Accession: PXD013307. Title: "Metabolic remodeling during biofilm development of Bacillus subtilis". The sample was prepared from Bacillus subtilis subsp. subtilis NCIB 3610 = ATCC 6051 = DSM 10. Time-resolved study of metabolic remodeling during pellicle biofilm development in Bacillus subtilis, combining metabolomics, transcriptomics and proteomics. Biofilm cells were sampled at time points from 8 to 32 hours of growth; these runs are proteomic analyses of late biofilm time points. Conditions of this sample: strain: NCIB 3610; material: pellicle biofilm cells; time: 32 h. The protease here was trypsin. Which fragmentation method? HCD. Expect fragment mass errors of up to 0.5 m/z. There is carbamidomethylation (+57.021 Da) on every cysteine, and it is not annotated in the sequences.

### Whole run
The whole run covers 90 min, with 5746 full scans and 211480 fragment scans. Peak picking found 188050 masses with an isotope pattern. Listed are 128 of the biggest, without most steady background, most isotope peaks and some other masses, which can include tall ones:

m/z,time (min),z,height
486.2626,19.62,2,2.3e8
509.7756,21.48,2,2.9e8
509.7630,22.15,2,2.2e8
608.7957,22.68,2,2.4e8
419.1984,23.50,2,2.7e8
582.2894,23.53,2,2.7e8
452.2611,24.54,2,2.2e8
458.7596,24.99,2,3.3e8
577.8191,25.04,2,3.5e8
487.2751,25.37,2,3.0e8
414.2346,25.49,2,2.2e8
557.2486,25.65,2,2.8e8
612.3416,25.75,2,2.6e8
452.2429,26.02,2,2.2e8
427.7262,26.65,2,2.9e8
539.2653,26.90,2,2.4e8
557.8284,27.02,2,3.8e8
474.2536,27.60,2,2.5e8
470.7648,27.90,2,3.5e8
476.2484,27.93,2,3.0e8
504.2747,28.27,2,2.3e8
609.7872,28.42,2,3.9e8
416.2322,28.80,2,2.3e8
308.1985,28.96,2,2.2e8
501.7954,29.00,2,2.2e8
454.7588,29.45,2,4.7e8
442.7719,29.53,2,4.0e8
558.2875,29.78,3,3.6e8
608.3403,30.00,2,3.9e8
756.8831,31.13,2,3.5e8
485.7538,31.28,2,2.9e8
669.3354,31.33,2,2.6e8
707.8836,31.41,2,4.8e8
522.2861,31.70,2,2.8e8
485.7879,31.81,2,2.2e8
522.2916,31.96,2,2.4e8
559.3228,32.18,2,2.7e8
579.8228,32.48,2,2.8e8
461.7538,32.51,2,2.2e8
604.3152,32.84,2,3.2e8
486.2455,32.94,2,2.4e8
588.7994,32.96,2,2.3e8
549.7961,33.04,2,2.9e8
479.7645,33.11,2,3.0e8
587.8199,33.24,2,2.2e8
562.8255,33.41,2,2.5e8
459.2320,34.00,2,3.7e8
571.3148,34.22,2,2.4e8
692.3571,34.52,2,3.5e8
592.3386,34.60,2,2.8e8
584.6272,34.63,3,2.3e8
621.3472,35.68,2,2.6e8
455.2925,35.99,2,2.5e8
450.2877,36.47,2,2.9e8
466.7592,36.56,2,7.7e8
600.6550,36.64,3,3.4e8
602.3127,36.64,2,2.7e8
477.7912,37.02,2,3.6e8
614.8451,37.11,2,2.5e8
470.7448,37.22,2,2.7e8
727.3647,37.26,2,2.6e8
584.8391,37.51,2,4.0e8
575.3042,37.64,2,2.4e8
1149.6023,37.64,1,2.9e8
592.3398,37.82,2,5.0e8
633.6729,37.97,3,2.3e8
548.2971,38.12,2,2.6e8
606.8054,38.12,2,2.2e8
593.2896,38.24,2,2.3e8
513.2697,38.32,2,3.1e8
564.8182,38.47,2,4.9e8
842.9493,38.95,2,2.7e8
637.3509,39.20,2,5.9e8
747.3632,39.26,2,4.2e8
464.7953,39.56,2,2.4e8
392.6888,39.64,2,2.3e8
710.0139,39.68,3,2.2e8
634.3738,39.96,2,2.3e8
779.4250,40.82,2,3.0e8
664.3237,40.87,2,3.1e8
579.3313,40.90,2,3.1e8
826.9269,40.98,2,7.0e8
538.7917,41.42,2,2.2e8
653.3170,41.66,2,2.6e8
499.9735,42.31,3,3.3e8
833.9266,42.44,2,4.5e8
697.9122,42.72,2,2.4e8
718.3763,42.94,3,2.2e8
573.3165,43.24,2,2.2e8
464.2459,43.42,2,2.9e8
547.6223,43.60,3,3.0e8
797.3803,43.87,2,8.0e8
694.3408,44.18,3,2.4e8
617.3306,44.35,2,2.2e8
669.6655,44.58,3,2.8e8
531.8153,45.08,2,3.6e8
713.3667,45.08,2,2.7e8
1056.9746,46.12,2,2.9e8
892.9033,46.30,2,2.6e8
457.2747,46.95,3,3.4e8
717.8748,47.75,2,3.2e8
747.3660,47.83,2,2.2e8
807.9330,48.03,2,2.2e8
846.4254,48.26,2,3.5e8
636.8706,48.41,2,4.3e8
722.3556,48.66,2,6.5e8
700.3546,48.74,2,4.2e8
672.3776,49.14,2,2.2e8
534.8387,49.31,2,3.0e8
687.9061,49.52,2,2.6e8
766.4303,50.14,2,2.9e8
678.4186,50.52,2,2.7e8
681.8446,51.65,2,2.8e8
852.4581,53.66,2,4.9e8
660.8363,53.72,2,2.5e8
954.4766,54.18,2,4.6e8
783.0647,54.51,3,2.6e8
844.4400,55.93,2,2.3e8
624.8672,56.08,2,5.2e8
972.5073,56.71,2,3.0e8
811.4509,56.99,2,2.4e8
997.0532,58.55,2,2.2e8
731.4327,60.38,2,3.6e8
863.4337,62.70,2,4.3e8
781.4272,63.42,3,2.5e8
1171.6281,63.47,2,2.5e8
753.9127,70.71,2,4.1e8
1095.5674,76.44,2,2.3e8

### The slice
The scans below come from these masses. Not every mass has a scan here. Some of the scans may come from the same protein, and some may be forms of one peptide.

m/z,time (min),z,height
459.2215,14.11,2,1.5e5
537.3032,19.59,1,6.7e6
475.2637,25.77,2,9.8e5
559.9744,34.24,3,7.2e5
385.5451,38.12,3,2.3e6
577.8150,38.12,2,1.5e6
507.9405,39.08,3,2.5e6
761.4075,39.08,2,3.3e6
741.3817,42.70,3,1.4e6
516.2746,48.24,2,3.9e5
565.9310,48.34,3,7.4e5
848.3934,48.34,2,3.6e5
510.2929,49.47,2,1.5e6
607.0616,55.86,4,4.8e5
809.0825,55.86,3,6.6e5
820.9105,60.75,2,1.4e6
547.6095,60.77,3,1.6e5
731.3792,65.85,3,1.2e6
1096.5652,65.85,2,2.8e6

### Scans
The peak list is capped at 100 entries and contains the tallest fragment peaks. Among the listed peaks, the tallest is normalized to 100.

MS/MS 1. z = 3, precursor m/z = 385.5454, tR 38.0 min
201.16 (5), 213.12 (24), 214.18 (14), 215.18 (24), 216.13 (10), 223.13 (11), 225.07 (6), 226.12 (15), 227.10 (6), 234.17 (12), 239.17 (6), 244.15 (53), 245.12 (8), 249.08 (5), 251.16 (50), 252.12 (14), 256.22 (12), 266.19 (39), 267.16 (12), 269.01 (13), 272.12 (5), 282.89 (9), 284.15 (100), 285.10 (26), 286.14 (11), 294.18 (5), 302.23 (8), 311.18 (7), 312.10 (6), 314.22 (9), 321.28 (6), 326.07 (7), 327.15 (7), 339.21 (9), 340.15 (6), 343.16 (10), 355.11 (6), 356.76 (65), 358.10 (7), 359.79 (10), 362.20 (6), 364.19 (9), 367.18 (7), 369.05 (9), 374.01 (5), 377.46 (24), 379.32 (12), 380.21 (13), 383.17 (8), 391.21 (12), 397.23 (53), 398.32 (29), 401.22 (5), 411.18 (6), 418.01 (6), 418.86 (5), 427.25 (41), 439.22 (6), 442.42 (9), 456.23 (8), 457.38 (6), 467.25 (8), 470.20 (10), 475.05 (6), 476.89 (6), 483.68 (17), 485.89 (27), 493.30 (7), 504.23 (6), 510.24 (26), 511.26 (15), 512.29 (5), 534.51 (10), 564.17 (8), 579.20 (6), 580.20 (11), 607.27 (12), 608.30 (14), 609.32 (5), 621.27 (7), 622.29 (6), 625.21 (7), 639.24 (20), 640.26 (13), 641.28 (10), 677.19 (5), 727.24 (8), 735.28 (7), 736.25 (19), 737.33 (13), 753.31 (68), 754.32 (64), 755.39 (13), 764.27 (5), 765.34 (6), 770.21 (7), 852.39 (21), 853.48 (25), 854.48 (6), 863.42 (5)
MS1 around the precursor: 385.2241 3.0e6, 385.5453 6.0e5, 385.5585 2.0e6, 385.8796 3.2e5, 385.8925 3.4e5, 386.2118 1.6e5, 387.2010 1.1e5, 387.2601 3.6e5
Top hit: SPSLEHLFPK
Assignment confidence: high
Source protein: SPbeta prophage-derived uncharacterized protein YopA (yopA, O31937)
Peaks accounted for: y2-H2O 226.12 | y2 244.15 | b3 272.12 | y5(2+) 321.28 | y9(3+) 356.76 | y3 391.21 | y7(2+) 442.42 | b8(2+) 456.23 | y8(2+) 485.89 | y4 504.23 | y9(2+) 534.51 | b7 764.27

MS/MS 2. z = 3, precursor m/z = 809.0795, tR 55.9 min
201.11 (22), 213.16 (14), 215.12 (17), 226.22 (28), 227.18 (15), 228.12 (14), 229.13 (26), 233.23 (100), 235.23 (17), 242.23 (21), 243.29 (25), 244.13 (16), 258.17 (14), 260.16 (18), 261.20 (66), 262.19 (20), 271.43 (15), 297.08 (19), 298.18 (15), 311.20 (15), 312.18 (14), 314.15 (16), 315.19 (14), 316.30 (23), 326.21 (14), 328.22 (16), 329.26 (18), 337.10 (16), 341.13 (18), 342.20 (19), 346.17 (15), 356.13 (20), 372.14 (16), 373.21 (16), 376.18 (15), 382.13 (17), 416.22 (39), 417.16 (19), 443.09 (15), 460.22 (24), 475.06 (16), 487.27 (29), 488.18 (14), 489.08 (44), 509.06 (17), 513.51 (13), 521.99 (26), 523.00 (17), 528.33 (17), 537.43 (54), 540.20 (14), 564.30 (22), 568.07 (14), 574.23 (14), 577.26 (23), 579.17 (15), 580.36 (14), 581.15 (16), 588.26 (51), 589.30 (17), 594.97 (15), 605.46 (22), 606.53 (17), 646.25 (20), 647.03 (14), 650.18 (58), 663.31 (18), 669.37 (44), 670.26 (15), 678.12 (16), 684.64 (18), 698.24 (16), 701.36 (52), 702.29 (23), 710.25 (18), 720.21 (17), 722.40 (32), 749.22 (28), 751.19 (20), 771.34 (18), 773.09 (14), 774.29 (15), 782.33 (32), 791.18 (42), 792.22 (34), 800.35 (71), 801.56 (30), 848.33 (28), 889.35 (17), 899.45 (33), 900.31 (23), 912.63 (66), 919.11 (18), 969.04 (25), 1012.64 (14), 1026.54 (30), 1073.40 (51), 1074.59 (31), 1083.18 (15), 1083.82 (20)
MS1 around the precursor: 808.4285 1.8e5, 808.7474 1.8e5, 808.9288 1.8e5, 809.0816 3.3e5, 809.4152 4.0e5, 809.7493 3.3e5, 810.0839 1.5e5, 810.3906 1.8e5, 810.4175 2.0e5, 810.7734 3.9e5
Top hit: LFIDIKDNYDDGPHLFTVFR
Assignment confidence: high
Source protein: SPbeta prophage-derived uncharacterized protein YopA (yopA, O31937)
Peaks accounted for: b2 261.20 | a3 346.17 | b3-H2O 356.13 | b4 489.08 | y9(2+) 537.43 | y10(2+) 594.97 | y5 669.37 | y5 iso1 670.26 | y18(3+) 722.40 | y6 782.33 | y13(2+) 791.18 | y14(2+) 848.33 | y15(2+) 912.63 | y16(2+) 969.04 | y17(2+) 1026.54 | y9 1073.40 | y9 iso1 1074.59 | y18(2+) 1083.18

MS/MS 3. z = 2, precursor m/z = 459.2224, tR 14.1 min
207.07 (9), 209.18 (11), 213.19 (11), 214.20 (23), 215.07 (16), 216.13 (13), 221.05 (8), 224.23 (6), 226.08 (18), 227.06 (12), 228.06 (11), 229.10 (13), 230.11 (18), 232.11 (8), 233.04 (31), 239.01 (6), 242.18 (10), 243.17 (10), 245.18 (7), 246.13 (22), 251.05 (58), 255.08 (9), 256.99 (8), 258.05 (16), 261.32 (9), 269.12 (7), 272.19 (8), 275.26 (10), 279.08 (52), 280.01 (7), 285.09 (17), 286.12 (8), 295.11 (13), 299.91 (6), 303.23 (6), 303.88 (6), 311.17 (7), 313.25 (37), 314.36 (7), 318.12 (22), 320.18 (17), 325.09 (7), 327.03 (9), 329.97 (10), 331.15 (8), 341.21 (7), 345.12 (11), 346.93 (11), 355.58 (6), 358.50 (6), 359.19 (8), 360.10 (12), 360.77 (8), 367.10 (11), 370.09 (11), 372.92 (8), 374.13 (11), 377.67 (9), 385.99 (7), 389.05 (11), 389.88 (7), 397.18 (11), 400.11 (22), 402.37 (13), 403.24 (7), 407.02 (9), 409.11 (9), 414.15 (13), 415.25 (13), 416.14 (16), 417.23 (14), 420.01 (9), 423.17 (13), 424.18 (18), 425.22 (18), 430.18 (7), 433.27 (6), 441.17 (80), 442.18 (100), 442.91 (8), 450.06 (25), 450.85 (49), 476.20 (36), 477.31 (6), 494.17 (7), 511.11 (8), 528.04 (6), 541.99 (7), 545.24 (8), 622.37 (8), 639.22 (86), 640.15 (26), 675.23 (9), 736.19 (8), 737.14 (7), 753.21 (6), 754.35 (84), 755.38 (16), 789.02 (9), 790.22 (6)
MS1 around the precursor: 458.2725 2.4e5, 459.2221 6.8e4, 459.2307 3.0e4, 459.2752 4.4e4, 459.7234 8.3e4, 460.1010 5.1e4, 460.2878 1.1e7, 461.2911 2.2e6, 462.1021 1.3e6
Top hit: YDYSNKK
Assignment confidence: high
Source protein: SPbeta prophage-derived uncharacterized protein YopA (yopA, O31937)
Peaks accounted for: a2 251.05 | y2 275.26 | b2 279.08 | y5(2+) 320.18 | a3 414.15 | b3-H2O 424.18 | b3 442.18 | y4 476.20 | y4 iso1 477.31 | b4-H2O 511.11 | y5-NH3 622.37 | y5 639.22 | y5 iso1 640.15 | b6-H2O 753.21 | y6 754.35 | y6 iso1 755.38

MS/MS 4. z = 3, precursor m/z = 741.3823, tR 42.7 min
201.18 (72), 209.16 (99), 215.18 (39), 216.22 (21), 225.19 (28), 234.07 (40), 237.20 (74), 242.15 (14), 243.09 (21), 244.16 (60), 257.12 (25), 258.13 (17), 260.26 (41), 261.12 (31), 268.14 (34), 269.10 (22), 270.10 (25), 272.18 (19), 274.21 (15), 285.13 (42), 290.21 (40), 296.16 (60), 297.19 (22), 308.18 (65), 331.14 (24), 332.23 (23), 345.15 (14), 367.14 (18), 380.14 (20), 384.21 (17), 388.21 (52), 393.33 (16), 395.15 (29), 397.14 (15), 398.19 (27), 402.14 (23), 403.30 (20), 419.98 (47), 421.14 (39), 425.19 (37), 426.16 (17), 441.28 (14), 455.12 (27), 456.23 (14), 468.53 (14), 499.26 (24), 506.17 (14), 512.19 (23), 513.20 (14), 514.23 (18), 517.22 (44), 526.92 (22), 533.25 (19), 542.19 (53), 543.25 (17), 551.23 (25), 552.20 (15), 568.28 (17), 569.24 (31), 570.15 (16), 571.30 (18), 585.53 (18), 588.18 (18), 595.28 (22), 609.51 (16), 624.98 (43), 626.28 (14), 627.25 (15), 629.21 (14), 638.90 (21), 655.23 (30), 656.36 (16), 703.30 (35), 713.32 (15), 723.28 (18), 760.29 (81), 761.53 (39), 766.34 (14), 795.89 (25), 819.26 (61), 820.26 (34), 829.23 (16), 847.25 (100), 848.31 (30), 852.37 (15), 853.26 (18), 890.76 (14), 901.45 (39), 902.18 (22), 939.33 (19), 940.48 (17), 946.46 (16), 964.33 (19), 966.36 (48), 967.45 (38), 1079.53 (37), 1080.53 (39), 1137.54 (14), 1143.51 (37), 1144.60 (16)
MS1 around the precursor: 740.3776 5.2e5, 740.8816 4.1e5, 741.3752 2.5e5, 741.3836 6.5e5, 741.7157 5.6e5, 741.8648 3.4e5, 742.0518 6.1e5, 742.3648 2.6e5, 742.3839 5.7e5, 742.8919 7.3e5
Top hit: HVAIPTLEGYHNEEVIWSK
Assignment confidence: high
Source protein: SPbeta prophage-derived uncharacterized protein YopA (yopA, O31937)
Peaks accounted for: a2 209.16 | y2 234.07 | b2 237.20 | b3 308.18 | y3-H2O 402.14 | y3 419.98 | y4 533.25 | y14(3+) 569.24 | y9(2+) 571.30 | b14(2+) 795.89 | y14(2+) 853.26 | y15(2+) 901.45 | b16(2+) 902.18

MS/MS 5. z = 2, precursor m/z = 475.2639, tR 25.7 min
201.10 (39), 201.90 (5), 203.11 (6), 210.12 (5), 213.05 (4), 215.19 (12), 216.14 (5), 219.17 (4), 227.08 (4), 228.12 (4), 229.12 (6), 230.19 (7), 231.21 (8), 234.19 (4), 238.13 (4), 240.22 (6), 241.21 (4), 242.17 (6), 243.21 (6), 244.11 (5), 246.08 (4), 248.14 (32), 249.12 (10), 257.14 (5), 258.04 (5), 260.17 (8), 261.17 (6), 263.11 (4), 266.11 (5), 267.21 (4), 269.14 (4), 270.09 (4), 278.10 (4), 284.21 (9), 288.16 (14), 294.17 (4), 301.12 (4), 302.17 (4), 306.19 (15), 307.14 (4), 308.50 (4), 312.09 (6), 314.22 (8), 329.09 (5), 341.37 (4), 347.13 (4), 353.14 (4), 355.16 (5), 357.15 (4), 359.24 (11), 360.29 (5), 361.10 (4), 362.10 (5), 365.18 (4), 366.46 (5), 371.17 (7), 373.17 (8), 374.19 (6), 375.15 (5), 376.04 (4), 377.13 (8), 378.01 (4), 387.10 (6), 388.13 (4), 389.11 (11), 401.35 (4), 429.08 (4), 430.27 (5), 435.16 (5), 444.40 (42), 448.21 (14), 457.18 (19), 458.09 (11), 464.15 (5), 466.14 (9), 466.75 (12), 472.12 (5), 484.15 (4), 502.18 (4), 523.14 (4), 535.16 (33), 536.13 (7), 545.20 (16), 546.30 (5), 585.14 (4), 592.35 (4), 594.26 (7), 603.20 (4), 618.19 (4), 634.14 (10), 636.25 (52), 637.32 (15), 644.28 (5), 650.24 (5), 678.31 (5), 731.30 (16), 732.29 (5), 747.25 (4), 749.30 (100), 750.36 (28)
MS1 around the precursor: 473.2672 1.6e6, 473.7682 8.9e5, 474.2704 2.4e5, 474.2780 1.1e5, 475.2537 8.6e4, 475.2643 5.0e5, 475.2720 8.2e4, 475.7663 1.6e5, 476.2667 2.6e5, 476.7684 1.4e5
Top hit: SILTSAETK
Assignment confidence: high
Source protein: SPbeta prophage-derived uncharacterized protein YopA (yopA, O31937)
Peaks accounted for: b2 201.10 | y2-NH3 231.21 | y2 248.14 | b3 314.22 | y3-H2O 359.24 | y3 377.13 | y4 448.21 | precursor-H2O(2+) 466.14 | b5 502.18 | y5 535.16 | y5 iso1 536.13 | y6 636.25 | y6 iso1 637.32 | y7 749.30 | y7 iso1 750.36

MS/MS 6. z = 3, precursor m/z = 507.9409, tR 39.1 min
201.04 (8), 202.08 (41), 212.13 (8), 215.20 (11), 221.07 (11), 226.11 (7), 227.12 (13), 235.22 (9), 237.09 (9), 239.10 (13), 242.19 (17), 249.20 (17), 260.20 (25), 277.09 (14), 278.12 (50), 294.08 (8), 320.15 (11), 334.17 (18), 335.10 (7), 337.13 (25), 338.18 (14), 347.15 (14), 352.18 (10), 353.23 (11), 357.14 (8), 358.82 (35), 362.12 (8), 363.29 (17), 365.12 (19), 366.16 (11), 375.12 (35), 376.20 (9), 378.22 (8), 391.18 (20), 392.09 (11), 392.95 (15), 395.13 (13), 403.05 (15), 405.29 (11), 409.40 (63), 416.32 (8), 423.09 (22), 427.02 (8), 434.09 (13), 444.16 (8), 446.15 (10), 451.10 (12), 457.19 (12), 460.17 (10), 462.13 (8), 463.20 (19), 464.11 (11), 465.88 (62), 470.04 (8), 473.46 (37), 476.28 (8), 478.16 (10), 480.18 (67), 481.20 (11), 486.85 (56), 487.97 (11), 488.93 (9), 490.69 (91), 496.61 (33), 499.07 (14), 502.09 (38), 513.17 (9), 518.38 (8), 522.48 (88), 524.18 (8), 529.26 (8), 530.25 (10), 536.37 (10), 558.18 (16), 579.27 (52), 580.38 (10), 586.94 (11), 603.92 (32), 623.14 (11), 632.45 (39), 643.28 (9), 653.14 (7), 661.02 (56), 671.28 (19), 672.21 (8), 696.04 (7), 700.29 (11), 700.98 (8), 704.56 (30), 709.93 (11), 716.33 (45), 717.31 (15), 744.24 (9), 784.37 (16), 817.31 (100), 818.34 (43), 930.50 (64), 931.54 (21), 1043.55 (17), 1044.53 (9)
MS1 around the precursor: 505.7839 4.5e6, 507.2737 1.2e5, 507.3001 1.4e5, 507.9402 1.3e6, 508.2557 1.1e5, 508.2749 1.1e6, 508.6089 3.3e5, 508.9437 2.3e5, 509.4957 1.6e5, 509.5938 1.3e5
Top hit: NSGGYLITHVGYLK
Assignment confidence: high
Source protein: SPbeta prophage-derived uncharacterized protein YopA (yopA, O31937)
Peaks accounted for: b2 202.08 | y2 260.20 | b7(2+) 353.23 | y6(2+) 358.82 | y7(2+) 409.40 | y3 423.09 | b5-NH3 or y4-H2O 462.13 | y4-NH3 or b9-H2O(2+) 463.20 | y8(2+) 465.88 | y4 480.18 | y4 iso1 481.20 | precursor-H2O(3+) 502.09 | y9(2+) 522.48 | y5 579.27 | y5 iso1 580.38 | y10(2+) 603.92 | y11(2+) 632.45 | y12(2+) 661.02 | y13(2+) 704.56 | y6 716.33 | y6 iso1 717.31 | y7 817.31 | y7 iso1 818.34 | y8 930.50 | y8 iso1 931.54 | y9 1043.55 | y9 iso1 1044.53

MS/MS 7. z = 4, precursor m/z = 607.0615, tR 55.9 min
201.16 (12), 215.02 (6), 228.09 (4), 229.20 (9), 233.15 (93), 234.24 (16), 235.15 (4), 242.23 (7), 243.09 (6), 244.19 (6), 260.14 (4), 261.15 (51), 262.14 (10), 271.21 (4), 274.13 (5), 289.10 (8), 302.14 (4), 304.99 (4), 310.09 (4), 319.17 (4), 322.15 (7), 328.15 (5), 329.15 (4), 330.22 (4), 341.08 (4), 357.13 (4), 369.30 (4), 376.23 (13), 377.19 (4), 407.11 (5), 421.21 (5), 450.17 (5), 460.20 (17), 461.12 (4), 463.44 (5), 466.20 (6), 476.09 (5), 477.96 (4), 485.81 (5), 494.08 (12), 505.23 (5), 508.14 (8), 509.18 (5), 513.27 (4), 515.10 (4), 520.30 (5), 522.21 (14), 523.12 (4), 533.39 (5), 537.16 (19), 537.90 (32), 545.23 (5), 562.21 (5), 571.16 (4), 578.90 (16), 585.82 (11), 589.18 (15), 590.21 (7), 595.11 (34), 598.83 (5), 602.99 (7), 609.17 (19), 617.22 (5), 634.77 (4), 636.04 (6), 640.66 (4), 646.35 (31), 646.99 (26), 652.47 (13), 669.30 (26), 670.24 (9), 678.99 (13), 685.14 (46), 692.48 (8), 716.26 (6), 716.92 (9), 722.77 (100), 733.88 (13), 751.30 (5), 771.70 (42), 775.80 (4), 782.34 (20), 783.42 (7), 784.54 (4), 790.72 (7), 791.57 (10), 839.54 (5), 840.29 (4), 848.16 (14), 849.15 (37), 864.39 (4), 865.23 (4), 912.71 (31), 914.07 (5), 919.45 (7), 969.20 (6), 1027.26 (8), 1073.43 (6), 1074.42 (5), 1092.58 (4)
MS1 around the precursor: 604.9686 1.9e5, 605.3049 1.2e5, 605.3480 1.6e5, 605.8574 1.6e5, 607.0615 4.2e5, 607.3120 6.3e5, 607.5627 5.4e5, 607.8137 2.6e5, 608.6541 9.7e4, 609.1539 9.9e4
The same neutral mass as scan 2, in a different charge state and at about the same time. Recurring here: scan 2's y5, y6, y9, y9(2+), y10(2+), y14(2+), y15(2+) and y18(3+).
Top hit: LFIDIKDNYDDGPHLFTVFR
Assignment confidence: high
Source protein: SPbeta prophage-derived uncharacterized protein YopA (yopA, O31937)
Peaks accounted for: a2 233.15 | b2 261.15 | y2 322.15 | y3 421.21 | y7(2+) 460.20 | y4 522.21 | y4 iso1 523.12 | y9(2+) 537.16 | y10-H2O(2+) 585.82 | y10(2+) 595.11 | y16(3+) 646.35 | y11(2+) 652.47 | y5 669.30 | y5 iso1 670.24 | y18(3+) 722.77 | y12(2+) 733.88 | y19(3+) 771.70 | y6 782.34 | y6 iso1 783.42 | y14(2+) 848.16 | y15(2+) 912.71 | y7 919.45 | y9 1073.43

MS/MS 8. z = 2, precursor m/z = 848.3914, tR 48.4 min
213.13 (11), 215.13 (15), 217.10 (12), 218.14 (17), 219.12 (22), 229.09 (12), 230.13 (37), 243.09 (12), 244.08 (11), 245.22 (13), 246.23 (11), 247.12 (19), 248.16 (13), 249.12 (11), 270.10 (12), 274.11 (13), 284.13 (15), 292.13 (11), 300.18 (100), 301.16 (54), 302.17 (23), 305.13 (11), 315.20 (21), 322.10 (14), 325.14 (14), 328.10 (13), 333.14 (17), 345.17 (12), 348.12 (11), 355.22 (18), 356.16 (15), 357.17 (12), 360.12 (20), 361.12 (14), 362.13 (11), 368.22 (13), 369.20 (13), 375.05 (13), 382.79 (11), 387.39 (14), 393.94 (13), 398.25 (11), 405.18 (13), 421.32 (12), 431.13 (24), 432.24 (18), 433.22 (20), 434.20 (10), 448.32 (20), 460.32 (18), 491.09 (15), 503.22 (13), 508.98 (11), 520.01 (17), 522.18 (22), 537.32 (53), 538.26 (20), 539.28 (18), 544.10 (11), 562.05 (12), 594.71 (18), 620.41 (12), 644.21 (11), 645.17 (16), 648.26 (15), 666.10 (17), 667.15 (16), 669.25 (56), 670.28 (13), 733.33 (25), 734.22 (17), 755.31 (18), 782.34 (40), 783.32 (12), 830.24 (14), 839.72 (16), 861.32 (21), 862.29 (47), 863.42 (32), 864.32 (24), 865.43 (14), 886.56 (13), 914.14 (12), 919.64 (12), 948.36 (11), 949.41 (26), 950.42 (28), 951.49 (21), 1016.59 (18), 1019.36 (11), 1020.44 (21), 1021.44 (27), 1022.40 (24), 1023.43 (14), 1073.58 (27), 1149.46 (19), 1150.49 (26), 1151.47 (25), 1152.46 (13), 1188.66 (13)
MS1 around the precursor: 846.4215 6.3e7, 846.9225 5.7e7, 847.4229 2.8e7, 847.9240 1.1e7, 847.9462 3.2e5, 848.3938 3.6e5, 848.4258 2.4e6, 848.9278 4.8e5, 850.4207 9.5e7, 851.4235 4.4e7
Relative to scan 2, this peptide measures about 729.45 Da lighter. The peaks in common include scan 2's y5, y6, y9 and y9(2+).
Top hit: DNYDDGPHLFTVFR
Assignment confidence: high
Source protein: SPbeta prophage-derived uncharacterized protein YopA (yopA, O31937)
Peaks accounted for: b2 230.13 | y2 322.10 | b3-H2O 375.05 | y7(2+) 460.32 | b4-NH3 491.09 | y4 522.18 | y9(2+) 537.32 | y5 669.25 | y5 iso1 670.28 | y6 782.34 | y6 iso1 783.32 | b8 914.14 | y8 1016.59 | y9 1073.58 | y10 1188.66

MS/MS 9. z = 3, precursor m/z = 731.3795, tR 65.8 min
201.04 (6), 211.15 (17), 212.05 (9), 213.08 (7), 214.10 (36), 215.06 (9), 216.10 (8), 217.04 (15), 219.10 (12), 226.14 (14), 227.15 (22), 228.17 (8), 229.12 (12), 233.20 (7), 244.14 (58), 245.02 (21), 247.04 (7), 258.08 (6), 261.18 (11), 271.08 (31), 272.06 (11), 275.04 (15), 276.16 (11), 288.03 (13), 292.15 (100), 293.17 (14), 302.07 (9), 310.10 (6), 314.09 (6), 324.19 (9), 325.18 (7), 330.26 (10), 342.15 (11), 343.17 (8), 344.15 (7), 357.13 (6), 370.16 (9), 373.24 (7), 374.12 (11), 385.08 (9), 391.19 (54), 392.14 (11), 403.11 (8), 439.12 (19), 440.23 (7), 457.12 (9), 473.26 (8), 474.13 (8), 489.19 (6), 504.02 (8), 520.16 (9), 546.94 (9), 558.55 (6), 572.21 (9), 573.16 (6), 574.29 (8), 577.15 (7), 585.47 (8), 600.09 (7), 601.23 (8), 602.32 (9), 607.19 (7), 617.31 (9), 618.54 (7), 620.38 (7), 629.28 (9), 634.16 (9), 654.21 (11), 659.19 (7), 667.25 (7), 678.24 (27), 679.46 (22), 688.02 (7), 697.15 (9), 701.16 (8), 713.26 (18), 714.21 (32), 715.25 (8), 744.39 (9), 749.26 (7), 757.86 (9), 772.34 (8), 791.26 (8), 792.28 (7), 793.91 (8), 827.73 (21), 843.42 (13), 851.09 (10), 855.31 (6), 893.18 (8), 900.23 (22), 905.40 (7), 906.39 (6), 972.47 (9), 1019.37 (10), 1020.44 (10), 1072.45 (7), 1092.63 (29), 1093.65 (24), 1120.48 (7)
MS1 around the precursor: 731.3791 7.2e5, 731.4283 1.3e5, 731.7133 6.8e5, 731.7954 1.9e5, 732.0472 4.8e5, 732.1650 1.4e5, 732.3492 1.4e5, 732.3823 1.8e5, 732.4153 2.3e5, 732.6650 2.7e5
Top hit: YQVPLIDGWTNNITWFPK
Assignment confidence: high
Source protein: SPbeta prophage-derived uncharacterized protein YopA (yopA, O31937)
Peaks accounted for: y2-H2O 226.14 | y2-NH3 227.15 | y2 244.14 | b2-NH3 275.04 | b2 292.15 | b3-NH3 or y3-NH3 374.12 | y3 or b3 391.19 | b5 601.23 | y5 678.24 | b6 714.21 | b6 iso1 715.25 | b13(2+) 757.86 | y7 905.40 | y8 1019.37 | b9 1072.45 | y9 1120.48

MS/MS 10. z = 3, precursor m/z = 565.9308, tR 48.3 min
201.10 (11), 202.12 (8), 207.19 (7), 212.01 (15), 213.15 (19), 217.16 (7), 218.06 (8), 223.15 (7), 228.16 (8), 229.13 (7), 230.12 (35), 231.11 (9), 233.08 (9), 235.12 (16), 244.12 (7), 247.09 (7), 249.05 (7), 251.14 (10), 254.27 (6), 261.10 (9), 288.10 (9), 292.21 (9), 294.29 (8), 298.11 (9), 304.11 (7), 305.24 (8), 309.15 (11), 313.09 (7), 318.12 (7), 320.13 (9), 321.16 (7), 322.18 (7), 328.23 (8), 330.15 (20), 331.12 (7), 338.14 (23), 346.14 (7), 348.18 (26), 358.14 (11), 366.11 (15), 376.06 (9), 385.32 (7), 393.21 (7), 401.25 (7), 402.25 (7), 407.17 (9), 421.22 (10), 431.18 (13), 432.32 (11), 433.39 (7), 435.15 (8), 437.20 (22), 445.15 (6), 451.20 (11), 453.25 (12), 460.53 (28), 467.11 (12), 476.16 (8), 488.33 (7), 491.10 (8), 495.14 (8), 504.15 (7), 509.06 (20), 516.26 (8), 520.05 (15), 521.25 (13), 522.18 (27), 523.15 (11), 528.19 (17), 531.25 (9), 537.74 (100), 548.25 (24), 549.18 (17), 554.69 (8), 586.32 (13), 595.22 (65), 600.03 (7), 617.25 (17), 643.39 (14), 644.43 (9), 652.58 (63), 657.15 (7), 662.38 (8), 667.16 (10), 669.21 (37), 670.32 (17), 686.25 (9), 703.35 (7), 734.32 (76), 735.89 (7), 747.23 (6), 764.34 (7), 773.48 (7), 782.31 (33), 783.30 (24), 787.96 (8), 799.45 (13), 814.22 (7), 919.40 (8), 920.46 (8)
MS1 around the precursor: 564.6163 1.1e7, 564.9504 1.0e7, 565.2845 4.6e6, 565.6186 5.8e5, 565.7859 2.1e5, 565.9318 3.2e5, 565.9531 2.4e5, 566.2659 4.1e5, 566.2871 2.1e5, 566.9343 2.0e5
Same neutral mass as scan 8, at another charge and at about the same time. The peaks in common include that scan's b2, y2, y4, y5, y6 and y9(2+).
Top hit: DNYDDGPHLFTVFR
Assignment confidence: high
Source protein: SPbeta prophage-derived uncharacterized protein YopA (yopA, O31937)
Peaks accounted for: b2-H2O 212.01 | b2 230.12 | y2-H2O 304.11 | y2 322.18 | b3 393.21 | y3 421.22 | y4-H2O 504.15 | y4 522.18 | y4 iso1 523.15 | y9(2+) 537.74 | y10(2+) 595.22 | y11(2+) 652.58 | y5 669.21 | y5 iso1 670.32 | y12(2+) 734.32 | y6-H2O 764.34 | y6 782.31 | y7 919.40

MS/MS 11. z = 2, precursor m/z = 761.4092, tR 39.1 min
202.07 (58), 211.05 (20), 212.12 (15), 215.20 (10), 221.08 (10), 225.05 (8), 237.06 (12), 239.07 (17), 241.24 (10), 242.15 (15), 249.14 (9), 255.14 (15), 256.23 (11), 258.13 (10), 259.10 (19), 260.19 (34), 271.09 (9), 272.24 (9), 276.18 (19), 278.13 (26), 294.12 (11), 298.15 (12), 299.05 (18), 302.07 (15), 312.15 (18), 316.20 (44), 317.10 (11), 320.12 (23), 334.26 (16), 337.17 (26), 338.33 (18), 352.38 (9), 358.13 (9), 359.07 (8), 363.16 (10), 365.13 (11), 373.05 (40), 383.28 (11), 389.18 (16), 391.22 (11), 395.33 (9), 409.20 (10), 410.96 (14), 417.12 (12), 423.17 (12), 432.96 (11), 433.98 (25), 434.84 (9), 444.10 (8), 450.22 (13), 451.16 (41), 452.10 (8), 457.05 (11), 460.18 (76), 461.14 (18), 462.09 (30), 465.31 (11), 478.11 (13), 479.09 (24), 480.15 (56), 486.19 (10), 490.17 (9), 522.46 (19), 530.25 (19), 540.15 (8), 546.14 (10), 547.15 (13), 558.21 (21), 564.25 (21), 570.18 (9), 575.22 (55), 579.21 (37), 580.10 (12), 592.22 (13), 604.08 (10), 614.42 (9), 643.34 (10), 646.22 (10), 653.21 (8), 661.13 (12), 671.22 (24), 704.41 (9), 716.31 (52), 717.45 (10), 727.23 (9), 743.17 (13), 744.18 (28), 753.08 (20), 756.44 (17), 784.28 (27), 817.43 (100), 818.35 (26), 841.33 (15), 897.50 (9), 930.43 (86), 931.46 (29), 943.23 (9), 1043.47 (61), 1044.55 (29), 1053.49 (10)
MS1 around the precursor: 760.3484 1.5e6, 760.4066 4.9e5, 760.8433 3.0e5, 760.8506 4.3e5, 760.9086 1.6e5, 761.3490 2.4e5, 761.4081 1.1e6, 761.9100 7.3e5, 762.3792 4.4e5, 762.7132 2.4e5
The same neutral mass as scan 6, at another charge and at about the same time. The peaks in common include scan 6's y2, y3, y4, y5, y6, y7, y8 and y9.
Top hit: NSGGYLITHVGYLK
Assignment confidence: high
Source protein: SPbeta prophage-derived uncharacterized protein YopA (yopA, O31937)
Peaks accounted for: b2 202.07 | y2-H2O or b3-NH3 242.15 | b3 259.10 | y2 260.19 | b4-NH3 299.05 | b4 316.20 | y3 423.17 | a5 451.16 | b5-NH3 or y4-H2O 462.09 | b5 479.09 | y4 480.15 | a6 564.25 | b6-NH3 575.22 | y5 579.21 | y5 iso1 580.10 | b6 592.22 | y6 716.31 | y6 iso1 717.45 | y7 817.43 | y7 iso1 818.35 | y8 930.43 | y8 iso1 931.46 | b9 943.23 | y9 1043.47 | y9 iso1 1044.55

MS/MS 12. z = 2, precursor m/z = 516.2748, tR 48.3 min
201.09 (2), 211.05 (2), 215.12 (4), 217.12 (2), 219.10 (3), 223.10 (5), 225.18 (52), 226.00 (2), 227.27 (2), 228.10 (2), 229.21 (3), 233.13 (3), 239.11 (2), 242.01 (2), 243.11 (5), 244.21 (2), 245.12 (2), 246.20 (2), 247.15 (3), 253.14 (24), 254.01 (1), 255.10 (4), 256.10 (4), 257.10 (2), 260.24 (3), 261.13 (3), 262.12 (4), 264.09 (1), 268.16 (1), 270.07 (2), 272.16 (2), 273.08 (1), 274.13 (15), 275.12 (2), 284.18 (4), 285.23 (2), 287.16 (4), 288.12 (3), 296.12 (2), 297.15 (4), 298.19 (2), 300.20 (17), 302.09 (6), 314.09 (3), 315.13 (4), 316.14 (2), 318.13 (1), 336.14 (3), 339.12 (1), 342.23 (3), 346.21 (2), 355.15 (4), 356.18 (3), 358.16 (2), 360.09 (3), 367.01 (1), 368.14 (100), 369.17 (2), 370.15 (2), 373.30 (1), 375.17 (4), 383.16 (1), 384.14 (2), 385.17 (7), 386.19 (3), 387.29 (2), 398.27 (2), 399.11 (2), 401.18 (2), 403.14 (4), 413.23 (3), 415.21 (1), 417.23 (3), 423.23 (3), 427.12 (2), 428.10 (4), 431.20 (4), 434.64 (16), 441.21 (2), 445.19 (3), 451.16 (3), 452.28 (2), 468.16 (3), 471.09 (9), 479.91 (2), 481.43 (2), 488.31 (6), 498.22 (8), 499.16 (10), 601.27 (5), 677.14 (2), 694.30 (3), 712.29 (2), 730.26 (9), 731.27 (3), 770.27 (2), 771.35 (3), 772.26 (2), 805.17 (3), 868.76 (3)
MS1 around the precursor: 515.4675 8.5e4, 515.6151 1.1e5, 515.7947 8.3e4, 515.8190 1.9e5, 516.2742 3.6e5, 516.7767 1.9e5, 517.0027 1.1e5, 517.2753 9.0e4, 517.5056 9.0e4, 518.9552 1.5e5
Top hit: DWEIILDK
Assignment confidence: fairly high
Source protein: SPbeta prophage-derived uncharacterized protein YopA (yopA, O31937)
Peaks accounted for: y2 262.12 | a2 274.13 | b2 302.09 | y3 375.17 | a3 403.14 | b3 431.20 | y4 488.31 | y5 601.27 | y6 730.26 | y6 iso1 731.27

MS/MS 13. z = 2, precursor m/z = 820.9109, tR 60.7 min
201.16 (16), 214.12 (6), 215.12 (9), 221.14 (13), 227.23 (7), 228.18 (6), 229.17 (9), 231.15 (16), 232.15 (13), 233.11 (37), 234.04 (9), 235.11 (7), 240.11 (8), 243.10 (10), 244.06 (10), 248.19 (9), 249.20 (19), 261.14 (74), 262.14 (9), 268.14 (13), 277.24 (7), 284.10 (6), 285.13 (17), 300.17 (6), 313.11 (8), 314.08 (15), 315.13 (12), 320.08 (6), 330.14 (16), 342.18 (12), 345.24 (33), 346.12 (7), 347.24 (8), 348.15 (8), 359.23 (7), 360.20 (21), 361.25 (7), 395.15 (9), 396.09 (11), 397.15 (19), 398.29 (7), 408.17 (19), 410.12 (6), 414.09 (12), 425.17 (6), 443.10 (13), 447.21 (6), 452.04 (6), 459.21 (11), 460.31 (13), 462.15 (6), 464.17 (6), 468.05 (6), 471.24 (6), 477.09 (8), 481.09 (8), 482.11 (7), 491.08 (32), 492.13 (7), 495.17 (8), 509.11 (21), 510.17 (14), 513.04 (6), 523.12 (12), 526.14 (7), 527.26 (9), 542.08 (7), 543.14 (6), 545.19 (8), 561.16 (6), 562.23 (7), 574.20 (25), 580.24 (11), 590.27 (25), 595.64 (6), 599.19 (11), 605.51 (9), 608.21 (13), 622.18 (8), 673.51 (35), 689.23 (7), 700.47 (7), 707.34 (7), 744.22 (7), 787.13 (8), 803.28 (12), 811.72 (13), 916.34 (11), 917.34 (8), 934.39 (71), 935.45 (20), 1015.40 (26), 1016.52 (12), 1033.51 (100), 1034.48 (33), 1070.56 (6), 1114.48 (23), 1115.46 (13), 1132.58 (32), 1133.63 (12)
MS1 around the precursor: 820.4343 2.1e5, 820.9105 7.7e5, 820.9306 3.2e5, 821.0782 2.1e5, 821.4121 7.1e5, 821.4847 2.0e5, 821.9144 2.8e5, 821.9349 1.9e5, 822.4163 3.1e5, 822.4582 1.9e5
Top hit: MEFTVVNFVNDLGR
Assignment confidence: high
Source protein: SPbeta prophage-derived uncharacterized protein YopA (yopA, O31937)
Peaks accounted for: y2-H2O 214.12 | y2-NH3 215.12 | a2 233.11 | b2-H2O 243.10 | b2 261.14 | y3 345.24 | b3 408.17 | y4 460.31 | b4-H2O 491.08 | b4-H2O iso1 492.13 | b4 509.11 | y5 574.20 | a5 580.24 | b5-H2O 590.27 | b5 608.21 | y6 673.51 | b6-H2O 689.23 | b6 707.34 | b7-H2O or y7-NH3 803.28 | y8 934.39 | y8 iso1 935.45 | y9 1033.51 | y9 iso1 1034.48 | y10 1132.58 | y10 iso1 1133.63

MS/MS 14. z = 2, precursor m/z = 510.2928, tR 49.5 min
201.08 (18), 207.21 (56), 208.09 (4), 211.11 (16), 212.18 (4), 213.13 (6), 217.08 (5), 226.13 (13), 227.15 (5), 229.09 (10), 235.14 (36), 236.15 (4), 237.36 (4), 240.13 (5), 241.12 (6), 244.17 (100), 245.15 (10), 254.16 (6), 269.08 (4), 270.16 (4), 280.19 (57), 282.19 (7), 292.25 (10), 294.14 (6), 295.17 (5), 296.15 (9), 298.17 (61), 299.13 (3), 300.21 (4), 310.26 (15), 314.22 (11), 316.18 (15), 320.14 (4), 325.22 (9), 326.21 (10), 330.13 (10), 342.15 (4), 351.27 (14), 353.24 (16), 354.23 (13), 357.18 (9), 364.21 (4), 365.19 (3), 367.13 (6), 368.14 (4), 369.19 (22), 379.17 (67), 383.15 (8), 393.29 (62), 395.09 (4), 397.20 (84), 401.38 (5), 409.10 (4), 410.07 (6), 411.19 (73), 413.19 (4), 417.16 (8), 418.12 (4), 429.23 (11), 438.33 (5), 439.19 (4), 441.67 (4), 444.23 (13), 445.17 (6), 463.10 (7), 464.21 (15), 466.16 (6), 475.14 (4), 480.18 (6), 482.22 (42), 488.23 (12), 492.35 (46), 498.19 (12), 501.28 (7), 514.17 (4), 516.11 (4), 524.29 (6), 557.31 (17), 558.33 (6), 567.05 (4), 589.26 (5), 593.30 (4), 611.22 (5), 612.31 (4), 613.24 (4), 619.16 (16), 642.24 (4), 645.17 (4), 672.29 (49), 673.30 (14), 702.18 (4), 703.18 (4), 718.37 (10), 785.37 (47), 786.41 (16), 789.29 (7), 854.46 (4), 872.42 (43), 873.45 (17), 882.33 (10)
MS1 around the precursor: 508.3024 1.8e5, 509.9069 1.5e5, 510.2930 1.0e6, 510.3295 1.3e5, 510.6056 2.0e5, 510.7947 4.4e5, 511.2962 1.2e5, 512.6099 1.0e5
Top hit: FSIDLSIPK
Assignment confidence: high
Source protein: SPbeta prophage-derived uncharacterized protein YopA (yopA, O31937)
Peaks accounted for: a2 207.21 | b2-H2O 217.08 | y2-H2O 226.13 | b2 235.14 | y2 244.17 | a3 320.14 | b3-H2O 330.13 | y3 357.18 | y7(2+) 393.29 | y4 444.23 | b4 463.10 | y5 557.31 | y6 672.29 | y6 iso1 673.30 | y7 785.37 | y7 iso1 786.41 | y8-H2O 854.46 | y8 872.42

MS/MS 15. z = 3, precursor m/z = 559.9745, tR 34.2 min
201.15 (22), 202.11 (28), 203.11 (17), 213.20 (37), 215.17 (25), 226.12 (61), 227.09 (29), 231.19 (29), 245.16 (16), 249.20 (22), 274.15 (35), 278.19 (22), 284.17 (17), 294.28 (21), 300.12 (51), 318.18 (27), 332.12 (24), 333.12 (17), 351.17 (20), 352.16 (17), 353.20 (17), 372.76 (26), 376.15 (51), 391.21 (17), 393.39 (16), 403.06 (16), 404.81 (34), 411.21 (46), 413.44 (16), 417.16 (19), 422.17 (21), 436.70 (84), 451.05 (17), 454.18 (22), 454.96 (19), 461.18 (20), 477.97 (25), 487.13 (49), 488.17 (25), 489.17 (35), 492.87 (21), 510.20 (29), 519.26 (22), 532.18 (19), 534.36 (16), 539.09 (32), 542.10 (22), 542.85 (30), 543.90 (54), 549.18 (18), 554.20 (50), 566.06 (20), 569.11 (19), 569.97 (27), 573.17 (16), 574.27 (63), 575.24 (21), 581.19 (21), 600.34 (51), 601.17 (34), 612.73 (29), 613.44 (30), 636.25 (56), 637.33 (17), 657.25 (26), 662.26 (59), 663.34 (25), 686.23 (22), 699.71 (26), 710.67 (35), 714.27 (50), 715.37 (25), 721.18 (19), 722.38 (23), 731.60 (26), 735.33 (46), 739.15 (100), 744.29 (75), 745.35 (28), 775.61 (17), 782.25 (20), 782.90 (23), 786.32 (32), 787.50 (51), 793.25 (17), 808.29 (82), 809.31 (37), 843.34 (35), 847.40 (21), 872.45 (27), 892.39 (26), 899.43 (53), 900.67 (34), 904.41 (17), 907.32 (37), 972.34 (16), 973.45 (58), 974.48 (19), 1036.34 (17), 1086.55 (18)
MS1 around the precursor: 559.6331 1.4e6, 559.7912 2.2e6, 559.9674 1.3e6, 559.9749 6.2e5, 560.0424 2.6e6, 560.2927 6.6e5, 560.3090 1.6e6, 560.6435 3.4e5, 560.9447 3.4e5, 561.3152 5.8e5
Against scan 11, the neutral mass is about 156.10 Da heavier. The peaks in common include scan 11's b2. Moved by the same mass: that scan's y4 to 636.25 (y5 here), y5 to 735.33 (y6 here), y6 to 872.45 (y7 here), y7 to 973.45 (y8 here), y8 to 1086.55 (y9 here).
Top hit: NSGGYLITHVGYLKR
Assignment confidence: high
Source protein: SPbeta prophage-derived uncharacterized protein YopA (yopA, O31937)
Peaks accounted for: b2 202.11 | y7(2+) 436.70 | b5-H2O 461.18 | y8(2+) 487.13 | y9(2+) 543.90 | precursor-H2O(3+) 554.20 | y10(2+) 600.34 | y5 636.25 | y5 iso1 637.33 | y12(2+) 710.67 | y6 735.33 | y13(2+) 739.15 | y7 872.45 | y8 973.45 | y8 iso1 974.48 | y9 1086.55

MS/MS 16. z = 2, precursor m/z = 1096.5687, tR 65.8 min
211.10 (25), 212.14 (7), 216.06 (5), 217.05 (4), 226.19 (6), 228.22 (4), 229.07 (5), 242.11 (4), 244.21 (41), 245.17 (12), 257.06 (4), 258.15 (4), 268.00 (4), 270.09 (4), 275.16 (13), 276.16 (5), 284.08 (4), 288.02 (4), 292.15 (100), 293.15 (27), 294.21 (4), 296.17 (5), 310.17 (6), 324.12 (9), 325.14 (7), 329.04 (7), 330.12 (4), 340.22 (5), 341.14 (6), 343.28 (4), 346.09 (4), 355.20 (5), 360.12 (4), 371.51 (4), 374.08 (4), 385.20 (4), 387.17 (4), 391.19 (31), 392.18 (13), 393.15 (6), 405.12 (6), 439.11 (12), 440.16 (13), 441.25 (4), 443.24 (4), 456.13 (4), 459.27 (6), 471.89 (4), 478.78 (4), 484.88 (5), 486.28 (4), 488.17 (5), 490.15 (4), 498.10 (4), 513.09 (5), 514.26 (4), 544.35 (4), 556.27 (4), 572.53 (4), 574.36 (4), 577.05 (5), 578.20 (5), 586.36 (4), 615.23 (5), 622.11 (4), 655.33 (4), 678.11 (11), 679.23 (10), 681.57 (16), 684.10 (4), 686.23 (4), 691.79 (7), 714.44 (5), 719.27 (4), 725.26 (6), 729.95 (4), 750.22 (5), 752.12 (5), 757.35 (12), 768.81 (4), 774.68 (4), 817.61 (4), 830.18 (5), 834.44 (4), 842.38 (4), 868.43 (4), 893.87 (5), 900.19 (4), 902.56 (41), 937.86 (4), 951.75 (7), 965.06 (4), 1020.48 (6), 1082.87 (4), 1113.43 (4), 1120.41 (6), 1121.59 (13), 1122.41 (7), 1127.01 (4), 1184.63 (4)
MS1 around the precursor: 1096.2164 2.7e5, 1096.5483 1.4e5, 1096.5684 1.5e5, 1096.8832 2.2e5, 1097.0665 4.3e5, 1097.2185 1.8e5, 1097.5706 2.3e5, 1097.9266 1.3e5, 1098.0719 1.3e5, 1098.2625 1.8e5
The same neutral mass as scan 9, in a different charge state and at about the same time. Recurring here: scan 9's b2, b6 and y2.
Top hit: YQVPLIDGWTNNITWFPK
Assignment confidence: fairly high
Source protein: SPbeta prophage-derived uncharacterized protein YopA (yopA, O31937)
Peaks accounted for: y2-H2O 226.19 | y2 244.21 | b2-NH3 275.16 | b2 292.15 | y3 or b3 391.19 | b4 488.17 | b6 714.44 | b8-H2O 868.43

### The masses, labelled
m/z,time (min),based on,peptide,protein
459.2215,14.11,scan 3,YDYSNKK,yopA
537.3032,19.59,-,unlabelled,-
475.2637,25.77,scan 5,SILTSAETK,yopA
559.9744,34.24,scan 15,NSGGYLITHVGYLKR,yopA
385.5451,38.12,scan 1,SPSLEHLFPK,yopA
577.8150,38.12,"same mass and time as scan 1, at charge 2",SPSLEHLFPK,yopA
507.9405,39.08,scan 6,NSGGYLITHVGYLK,yopA
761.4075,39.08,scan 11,NSGGYLITHVGYLK,yopA
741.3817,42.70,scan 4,HVAIPTLEGYHNEEVIWSK,yopA
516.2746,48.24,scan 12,DWEIILDK,yopA
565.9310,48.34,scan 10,DNYDDGPHLFTVFR,yopA
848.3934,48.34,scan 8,DNYDDGPHLFTVFR,yopA
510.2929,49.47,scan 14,FSIDLSIPK,yopA
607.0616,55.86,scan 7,LFIDIKDNYDDGPHLFTVFR,yopA
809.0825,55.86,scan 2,LFIDIKDNYDDGPHLFTVFR,yopA
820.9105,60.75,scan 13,MEFTVVNFVNDLGR,yopA
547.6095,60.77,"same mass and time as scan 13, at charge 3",MEFTVVNFVNDLGR,yopA
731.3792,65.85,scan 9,YQVPLIDGWTNNITWFPK,yopA
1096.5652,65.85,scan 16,YQVPLIDGWTNNITWFPK,yopA

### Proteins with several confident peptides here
- Scans 1, 2, 3, 4, 5, 6, 7, 8, 9, 10, 11, 12, 13, 14, 15 and 16: 12 peptides of SPbeta prophage-derived uncharacterized protein YopA (yopA, O31937). These scans cover residues 109-117, 121-134, 153-160, 162-168, 175-189, 218-254, 257-266 and 344-372 of its 438 residues.